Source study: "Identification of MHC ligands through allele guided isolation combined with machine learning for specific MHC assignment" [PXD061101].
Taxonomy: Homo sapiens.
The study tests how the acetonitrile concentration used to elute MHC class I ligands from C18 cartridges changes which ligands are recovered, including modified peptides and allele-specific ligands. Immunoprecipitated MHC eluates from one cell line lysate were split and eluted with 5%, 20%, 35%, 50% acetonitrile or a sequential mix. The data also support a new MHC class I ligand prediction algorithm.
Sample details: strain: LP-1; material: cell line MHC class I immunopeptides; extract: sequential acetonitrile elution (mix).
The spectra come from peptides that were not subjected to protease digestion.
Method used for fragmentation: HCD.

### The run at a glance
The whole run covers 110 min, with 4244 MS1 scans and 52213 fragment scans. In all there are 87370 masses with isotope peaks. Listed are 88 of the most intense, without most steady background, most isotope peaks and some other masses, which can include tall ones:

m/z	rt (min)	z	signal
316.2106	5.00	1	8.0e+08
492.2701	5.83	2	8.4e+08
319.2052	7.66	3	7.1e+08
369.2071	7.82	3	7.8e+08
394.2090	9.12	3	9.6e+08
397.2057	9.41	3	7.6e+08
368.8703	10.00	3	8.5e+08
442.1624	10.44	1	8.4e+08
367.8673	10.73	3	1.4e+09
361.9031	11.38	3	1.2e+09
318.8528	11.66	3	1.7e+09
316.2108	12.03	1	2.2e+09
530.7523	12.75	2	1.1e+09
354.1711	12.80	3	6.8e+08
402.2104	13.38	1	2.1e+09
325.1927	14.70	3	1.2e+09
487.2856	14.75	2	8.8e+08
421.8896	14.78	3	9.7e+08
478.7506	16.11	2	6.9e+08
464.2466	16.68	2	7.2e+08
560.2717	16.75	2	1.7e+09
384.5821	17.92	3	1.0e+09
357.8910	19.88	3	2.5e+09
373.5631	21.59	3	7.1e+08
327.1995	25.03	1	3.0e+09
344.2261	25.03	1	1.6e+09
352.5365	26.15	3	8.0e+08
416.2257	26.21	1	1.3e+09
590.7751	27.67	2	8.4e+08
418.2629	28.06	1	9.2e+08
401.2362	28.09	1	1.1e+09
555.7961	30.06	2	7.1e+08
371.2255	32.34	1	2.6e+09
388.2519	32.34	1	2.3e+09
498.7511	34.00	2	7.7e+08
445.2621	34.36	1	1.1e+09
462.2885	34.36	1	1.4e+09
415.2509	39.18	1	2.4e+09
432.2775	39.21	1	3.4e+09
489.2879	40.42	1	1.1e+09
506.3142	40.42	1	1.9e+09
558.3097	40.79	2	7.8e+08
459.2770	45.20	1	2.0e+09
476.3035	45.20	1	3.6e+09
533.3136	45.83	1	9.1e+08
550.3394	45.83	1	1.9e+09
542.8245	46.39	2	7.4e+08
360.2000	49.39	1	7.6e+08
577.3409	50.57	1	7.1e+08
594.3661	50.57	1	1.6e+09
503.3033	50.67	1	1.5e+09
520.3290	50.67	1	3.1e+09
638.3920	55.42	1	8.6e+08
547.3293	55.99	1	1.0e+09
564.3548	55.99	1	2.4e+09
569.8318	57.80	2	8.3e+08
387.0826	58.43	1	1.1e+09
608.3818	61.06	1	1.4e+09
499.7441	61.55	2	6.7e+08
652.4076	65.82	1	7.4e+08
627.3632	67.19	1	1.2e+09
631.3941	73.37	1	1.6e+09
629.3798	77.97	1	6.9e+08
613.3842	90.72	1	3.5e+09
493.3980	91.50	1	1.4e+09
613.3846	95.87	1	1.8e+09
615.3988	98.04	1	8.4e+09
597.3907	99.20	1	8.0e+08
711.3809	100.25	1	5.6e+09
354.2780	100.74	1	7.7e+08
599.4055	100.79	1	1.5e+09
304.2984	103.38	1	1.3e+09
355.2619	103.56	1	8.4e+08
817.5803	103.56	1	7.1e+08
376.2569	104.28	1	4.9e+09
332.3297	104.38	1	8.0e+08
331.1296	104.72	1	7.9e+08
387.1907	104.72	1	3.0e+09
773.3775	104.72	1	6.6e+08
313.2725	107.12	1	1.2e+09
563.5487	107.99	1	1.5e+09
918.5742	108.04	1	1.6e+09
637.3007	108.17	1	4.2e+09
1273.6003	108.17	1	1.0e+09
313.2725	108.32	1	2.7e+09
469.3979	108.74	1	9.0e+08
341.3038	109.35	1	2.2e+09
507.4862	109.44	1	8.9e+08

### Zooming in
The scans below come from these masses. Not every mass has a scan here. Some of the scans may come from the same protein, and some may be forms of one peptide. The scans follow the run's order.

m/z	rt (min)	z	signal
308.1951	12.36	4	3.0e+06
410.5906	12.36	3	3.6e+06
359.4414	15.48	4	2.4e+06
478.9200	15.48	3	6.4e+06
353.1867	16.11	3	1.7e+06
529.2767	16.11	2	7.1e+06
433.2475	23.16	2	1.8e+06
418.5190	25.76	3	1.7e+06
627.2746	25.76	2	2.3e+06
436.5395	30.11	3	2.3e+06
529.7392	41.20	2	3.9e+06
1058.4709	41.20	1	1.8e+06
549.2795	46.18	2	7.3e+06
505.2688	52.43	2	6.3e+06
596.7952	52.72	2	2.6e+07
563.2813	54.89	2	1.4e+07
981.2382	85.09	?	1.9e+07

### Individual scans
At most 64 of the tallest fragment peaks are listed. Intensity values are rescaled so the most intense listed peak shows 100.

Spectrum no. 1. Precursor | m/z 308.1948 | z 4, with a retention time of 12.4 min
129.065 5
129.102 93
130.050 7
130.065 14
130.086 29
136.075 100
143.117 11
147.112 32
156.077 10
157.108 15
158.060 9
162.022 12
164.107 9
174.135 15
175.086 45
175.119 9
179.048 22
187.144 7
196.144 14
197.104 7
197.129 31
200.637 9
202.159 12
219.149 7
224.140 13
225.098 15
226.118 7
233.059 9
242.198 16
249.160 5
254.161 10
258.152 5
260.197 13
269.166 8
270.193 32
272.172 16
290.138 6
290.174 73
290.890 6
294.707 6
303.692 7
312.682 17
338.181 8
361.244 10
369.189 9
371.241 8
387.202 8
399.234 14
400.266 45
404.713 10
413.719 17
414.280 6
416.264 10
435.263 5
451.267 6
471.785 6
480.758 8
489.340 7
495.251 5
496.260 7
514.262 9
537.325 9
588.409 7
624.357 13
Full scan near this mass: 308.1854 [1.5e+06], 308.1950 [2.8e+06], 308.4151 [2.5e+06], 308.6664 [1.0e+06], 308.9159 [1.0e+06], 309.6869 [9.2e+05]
Fragment assignments:
mz,ion
147.112,y1
260.197,y2
361.244,y3
489.340,y4
588.409,y5
294.707,y5++
416.264,y7++
270.193,b2
399.234,b3
514.262,b4
435.263,b7++
129.102,y1-H2O
130.086,y1-NH3
471.785,y8-H2O++
242.198,a2
371.241,a3
303.692,prec-H2O++++
Peptide: RLEDKVKTLK
Match confidence: 99%
From: Transcription factor JunB (JUNB, P17275)

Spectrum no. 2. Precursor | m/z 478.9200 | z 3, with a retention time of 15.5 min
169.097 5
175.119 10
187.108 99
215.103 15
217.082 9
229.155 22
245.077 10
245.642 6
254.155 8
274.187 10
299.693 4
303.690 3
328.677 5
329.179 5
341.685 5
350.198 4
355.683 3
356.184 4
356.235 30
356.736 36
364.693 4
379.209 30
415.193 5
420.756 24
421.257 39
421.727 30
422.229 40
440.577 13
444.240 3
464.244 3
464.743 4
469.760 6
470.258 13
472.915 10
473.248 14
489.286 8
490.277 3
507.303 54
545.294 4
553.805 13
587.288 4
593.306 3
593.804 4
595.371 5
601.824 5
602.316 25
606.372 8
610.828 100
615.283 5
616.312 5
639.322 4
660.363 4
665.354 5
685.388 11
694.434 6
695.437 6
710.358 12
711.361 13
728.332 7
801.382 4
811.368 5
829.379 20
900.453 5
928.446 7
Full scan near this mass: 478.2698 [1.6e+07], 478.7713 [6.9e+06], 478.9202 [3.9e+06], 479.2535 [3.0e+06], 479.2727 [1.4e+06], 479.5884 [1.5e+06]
Fragment assignments:
mz,ion
175.119,y1
379.209,y3
507.303,y4
254.155,y4++
606.372,y5
303.690,y5++
489.286,y8++
553.805,y9++
610.828,y10++
660.363,y11++
440.577,y11+++
215.103,b2
728.332,b6
829.379,b7
415.193,b7++
928.446,b8
490.277,y4-NH3
245.642,y4-NH3++
545.294,y9-NH3++
601.824,y10-H2O++
602.316,y10-NH3++
811.368,b7-H2O
187.108,a2
801.382,a7
900.453,a8
472.915,prec-H2O+++
473.248,prec-NH3+++
Peptide: DVNERNTVKGFR
Match confidence: 99%
From: Signal transducer and activator of transcription 1-alpha/beta (STAT1, P42224)

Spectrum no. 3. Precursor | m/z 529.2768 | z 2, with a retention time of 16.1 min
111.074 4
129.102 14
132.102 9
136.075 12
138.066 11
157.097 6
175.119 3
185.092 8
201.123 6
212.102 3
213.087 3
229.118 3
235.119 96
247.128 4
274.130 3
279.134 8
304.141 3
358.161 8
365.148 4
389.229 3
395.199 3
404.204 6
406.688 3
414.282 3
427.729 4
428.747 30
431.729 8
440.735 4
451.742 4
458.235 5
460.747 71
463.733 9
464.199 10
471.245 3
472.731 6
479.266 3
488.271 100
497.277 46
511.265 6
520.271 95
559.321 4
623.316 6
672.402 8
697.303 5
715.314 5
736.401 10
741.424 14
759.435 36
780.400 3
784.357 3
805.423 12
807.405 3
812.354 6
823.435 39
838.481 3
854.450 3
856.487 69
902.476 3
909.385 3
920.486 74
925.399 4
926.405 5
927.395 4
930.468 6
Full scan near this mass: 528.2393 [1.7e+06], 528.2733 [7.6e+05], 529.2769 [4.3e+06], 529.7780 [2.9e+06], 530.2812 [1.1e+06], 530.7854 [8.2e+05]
Fragment assignments:
mz,ion
132.102,y1
623.316,y5
736.401,y6
823.435,y7
920.486,y8
460.747,y8++
235.119,b2
463.733,b8++
559.321,y5-CH4SO
672.402,y6-CH4SO
759.435,y7-CH4SO
805.423,y7-H2O
856.487,y8-CH4SO
902.476,y8-H2O
428.747,y8-CH4SO++
451.742,y8-H2O++
304.141,b3-H2O
404.204,b7-H2O++
497.277,prec-CH4SO++
520.271,prec-H2O++
157.097,internal PS-CO
185.092,internal PS
201.123,internal SI
Peptide: HPSIM[Oxidation]RSTL
Match confidence: 99%
From: Low-density lipoprotein receptor-related protein 1B (LRP1B, Q9NZR2)

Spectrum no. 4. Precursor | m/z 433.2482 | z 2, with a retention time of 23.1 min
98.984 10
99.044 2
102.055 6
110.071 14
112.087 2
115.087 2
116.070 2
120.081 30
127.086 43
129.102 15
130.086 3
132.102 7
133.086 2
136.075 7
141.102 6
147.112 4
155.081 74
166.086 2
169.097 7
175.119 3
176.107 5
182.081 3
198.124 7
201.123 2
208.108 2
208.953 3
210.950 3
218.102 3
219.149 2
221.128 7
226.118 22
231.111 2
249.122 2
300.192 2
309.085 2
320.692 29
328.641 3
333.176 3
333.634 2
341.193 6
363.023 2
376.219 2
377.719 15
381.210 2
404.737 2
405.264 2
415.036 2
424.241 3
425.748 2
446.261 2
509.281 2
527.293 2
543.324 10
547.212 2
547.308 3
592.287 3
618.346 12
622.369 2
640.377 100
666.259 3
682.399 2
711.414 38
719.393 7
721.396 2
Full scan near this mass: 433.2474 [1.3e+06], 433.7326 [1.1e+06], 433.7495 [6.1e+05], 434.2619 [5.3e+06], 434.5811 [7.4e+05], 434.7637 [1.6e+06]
Fragment assignments:
mz,ion
132.102,y1
300.192,y3
543.324,y5
640.377,y6
320.692,y6++
711.414,y7
404.737,y8++
155.081,b2
226.118,b3
622.369,y6-H2O
208.108,b3-H2O
127.086,a2
198.124,a3
424.241,prec-H2O++
141.102,internal PA-CO
169.097,internal PA
341.193,internal PSR
509.281,internal PAPSR
112.087,immonium R-NH3
Peptide: GPAPSRPAL
Match confidence: 95%
From: ATP-dependent RNA helicase DDX54 (DDX54, Q8TDD1)

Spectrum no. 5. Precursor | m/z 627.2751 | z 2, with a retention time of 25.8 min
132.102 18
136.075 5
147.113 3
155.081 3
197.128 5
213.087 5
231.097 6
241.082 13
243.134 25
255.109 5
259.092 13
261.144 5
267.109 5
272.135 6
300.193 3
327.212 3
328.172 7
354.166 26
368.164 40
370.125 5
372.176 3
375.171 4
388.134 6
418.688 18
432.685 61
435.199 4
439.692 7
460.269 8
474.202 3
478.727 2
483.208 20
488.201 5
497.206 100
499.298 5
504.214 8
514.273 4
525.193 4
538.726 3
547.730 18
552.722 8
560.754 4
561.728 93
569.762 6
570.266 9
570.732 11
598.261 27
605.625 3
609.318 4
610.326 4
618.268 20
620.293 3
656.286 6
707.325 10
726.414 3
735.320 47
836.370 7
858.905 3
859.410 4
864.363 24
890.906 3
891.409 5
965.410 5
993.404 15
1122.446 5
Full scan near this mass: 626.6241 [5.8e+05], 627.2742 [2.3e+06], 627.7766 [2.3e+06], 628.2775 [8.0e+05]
Fragment assignments:
mz,ion
132.102,y1
261.144,y2
656.286,y5
569.762,y8++
272.135,b2
435.199,b3
598.261,b4
735.320,b5
368.164,b5++
864.363,b6
432.685,b6++
993.404,b7
497.206,b7++
1122.446,b8
561.728,b8++
243.134,y2-H2O
372.176,y3-H2O
560.754,y8-H2O++
255.109,b2-NH3
488.201,b7-H2O++
552.722,b8-H2O++
570.266,a4
707.325,a5
836.370,a6
965.410,a7
618.268,prec-H2O++
231.097,internal EE-CO
241.082,internal EE-H2O
259.092,internal EE
267.109,internal HE
370.125,internal EEE-H2O
388.134,internal EEE
525.193,internal HEEE
620.293,internal RYYH
136.075,immonium Y
Peptide: DRYYHEEEL
Match confidence: 99%
From: Carboxypeptidase D (CPD, O75976)

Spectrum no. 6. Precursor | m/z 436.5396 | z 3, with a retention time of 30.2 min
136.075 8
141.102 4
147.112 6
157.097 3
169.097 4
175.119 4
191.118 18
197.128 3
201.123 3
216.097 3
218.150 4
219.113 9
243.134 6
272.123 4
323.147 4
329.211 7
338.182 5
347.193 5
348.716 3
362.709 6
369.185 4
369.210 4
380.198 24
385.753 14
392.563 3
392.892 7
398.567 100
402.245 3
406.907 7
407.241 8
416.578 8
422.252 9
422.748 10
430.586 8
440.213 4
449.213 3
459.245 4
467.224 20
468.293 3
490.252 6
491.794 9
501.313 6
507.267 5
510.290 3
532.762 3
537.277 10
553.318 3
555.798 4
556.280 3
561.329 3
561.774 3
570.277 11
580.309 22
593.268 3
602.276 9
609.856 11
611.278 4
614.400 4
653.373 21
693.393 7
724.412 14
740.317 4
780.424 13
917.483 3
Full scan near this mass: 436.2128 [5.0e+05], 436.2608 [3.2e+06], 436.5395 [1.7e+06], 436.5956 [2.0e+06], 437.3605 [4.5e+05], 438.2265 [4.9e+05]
Fragment assignments:
mz,ion
338.182,y2
467.224,y3
580.309,y4
693.393,y5
780.424,y6
917.483,y7
459.245,y7++
532.762,y8++
449.213,y3-H2O
216.097,a2
136.075,immonium Y
Peptide: NEM[Oxidation]HSLLERY
Match confidence: 99%
From: Protein NEDD1 (NEDD1, Q8NHV4)

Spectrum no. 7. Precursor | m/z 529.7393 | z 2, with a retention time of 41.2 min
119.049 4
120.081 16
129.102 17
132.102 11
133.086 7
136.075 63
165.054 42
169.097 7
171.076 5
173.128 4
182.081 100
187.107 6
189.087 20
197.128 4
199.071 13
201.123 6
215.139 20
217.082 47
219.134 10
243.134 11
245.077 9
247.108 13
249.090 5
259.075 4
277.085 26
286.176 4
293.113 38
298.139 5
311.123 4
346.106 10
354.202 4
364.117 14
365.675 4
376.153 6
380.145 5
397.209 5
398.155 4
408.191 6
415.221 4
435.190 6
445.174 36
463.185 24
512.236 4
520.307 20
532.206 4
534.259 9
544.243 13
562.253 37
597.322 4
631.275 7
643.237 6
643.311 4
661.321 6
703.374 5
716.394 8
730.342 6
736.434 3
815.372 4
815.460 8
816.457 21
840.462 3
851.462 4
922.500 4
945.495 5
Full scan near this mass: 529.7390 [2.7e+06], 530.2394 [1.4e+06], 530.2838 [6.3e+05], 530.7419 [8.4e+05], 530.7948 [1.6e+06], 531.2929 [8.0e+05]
Fragment assignments:
mz,ion
182.081,y1
311.123,y2
398.155,y3
277.085,b2
364.117,b3
463.185,b4
562.253,b5
661.321,b6
293.113,y2-H2O
380.145,y3-H2O
259.075,b2-H2O
346.106,b3-H2O
445.174,b4-H2O
544.243,b5-H2O
597.322,b6-CH4SO
643.311,b6-H2O
730.342,b7-H2O
249.090,a2
435.190,a4
534.259,a5
169.097,internal SV-H2O
187.107,internal SV
189.087,internal ES-CO
199.071,internal ES-H2O
217.082,internal ES
286.176,internal SVV
415.221,internal ESVV
136.075,immonium Y
Peptide: M[Oxidation]ESVVVSEY
Match confidence: 99%
From: Nuclear pore complex protein Nup205 (NUP205, Q92621)

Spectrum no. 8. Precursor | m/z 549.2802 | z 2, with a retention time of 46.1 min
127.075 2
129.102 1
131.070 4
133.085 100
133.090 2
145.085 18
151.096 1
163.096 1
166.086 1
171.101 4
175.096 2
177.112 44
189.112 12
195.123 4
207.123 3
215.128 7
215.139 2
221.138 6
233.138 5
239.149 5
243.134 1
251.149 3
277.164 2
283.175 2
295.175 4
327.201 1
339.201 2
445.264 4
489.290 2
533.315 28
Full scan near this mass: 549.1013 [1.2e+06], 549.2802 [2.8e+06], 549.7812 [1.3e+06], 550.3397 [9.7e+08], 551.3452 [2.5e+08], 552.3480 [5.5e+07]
Fragment assignments:
mz,ion
166.086,y1
243.134,b2
215.139,a2
Peptide: LETEM[Oxidation]KIAF
Match confidence: 90%
From: Transcriptional protein SWT1 (SWT1, Q5T5J6)

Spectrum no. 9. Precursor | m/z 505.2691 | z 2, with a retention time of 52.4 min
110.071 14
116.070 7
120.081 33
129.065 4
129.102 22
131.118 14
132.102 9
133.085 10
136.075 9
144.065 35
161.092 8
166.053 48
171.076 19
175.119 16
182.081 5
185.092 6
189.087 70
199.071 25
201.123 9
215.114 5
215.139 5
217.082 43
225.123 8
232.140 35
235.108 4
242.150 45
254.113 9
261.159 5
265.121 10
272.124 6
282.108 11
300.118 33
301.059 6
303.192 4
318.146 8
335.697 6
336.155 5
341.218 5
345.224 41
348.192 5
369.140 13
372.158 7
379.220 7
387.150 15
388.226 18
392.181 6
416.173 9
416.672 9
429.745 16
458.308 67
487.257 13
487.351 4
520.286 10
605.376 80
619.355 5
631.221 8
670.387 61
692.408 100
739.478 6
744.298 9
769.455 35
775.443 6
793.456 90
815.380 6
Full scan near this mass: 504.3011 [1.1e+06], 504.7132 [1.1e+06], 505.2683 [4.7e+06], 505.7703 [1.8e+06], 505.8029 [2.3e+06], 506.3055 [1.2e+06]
Fragment assignments:
mz,ion
175.119,y1
232.140,y2
345.224,y3
458.308,y4
605.376,y5
303.192,y5++
692.408,y6
793.456,y7
217.082,b2
215.114,y2-NH3
775.443,y7-H2O
388.226,y7-H2O++
199.071,b2-H2O
300.118,b3-H2O
387.150,b4-H2O
189.087,a2
235.108,internal SF
261.159,internal FL
318.146,internal TSF-H2O
336.155,internal TSF
348.192,internal SFL
120.081,immonium F
Peptide: DTTSFLIGR
Match confidence: 99%
From: Low-density lipoprotein receptor-related protein 1B (LRP1B, Q9NZR2)

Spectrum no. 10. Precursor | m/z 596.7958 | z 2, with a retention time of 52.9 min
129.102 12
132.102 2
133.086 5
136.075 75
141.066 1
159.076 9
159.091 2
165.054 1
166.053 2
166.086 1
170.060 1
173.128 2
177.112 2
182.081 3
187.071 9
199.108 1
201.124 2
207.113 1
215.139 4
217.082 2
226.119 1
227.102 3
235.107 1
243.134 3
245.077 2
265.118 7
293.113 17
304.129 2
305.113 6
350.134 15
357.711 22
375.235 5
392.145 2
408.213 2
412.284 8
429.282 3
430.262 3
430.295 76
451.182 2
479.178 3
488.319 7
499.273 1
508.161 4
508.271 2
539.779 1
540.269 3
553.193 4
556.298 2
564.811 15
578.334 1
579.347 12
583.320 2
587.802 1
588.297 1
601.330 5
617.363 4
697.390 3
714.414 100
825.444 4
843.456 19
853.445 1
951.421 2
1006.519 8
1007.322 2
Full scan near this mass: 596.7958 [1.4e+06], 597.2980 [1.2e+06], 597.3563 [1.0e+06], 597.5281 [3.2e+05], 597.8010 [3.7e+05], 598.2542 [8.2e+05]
Fragment assignments:
mz,ion
132.102,y1
375.235,y3
488.319,y4
617.363,y5
714.414,y6
357.711,y6++
843.456,y7
1006.519,y8
187.071,b2
350.134,b3
479.178,b4
697.390,y6-NH3
825.444,y7-H2O
159.076,a2
451.182,a4
173.128,internal IS-CO
199.108,internal EP-CO
201.124,internal IS
207.113,internal AY-CO
215.139,internal EI-CO
227.102,internal EP
235.107,internal AY
243.134,internal EI
265.118,internal YE-CO
293.113,internal YE
583.320,internal PEISR
136.075,immonium Y
Peptide: DAYEPEISRL
Match confidence: 99%
From: Signal peptidase complex subunit 2 (SPCS2, Q15005)

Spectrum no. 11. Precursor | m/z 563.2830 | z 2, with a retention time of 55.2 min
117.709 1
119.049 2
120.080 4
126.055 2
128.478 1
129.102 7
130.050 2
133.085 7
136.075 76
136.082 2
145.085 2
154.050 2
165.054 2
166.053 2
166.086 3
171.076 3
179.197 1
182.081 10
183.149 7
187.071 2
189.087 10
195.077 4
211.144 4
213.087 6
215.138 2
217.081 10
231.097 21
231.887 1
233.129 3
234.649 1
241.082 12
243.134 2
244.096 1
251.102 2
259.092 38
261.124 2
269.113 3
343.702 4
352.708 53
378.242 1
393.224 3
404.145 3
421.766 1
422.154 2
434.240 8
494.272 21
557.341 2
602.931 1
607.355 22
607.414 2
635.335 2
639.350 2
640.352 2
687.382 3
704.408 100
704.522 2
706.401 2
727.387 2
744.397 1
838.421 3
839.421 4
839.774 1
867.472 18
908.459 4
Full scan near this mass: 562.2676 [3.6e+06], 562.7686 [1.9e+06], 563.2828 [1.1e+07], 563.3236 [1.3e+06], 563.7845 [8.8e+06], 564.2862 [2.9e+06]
Fragment assignments:
mz,ion
166.086,y1
393.224,y3
494.272,y4
607.355,y5
704.408,y6
352.708,y6++
867.472,y7
434.240,y7++
259.092,b2
422.154,b3
687.382,y6-NH3
343.702,y6-H2O++
241.082,b2-H2O
404.145,b3-H2O
231.097,a2
183.149,internal PL-CO
211.144,internal PL
215.138,internal LT
233.129,internal YP-CO
261.124,internal YP
120.080,immonium F
136.075,immonium Y
Peptide: EEYPLTRAF
Match confidence: 99%
From: Nuclear pore complex protein Nup205 (NUP205, Q92621)

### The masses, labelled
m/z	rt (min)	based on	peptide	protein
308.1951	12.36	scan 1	RLEDKVKTLK	JUNB
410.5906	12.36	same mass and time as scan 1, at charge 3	RLEDKVKTLK	JUNB
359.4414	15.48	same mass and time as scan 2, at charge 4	DVNERNTVKGFR	STAT1
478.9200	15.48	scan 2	DVNERNTVKGFR	STAT1
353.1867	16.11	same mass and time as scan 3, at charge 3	HPSIM[Oxidation]RSTL	LRP1B
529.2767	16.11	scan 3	HPSIM[Oxidation]RSTL	LRP1B
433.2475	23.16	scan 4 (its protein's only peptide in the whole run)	GPAPSRPAL	DDX54 (rests on one peptide)
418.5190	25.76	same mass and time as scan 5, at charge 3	DRYYHEEEL	CPD
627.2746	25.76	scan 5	DRYYHEEEL	CPD
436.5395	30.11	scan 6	NEM[Oxidation]HSLLERY	NEDD1
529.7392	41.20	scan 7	M[Oxidation]ESVVVSEY	NUP205
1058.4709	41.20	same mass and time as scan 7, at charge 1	M[Oxidation]ESVVVSEY	NUP205
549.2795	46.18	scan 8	LETEM[Oxidation]KIAF	SWT1
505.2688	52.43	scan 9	DTTSFLIGR	LRP1B
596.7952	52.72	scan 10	DAYEPEISRL	SPCS2
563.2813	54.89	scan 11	EEYPLTRAF	NUP205
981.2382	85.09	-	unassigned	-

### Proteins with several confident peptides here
- Scans 3 and 9: 2 peptides of Low-density lipoprotein receptor-related protein 1B (LRP1B, Q9NZR2). These scans cover residues 574-582 and 2341-2349 of its 4599 residues.
- Scans 7 and 11: 2 peptides of Nuclear pore complex protein Nup205 (NUP205, Q92621). These scans cover residues 373-381 and 699-707 of its 2012 residues.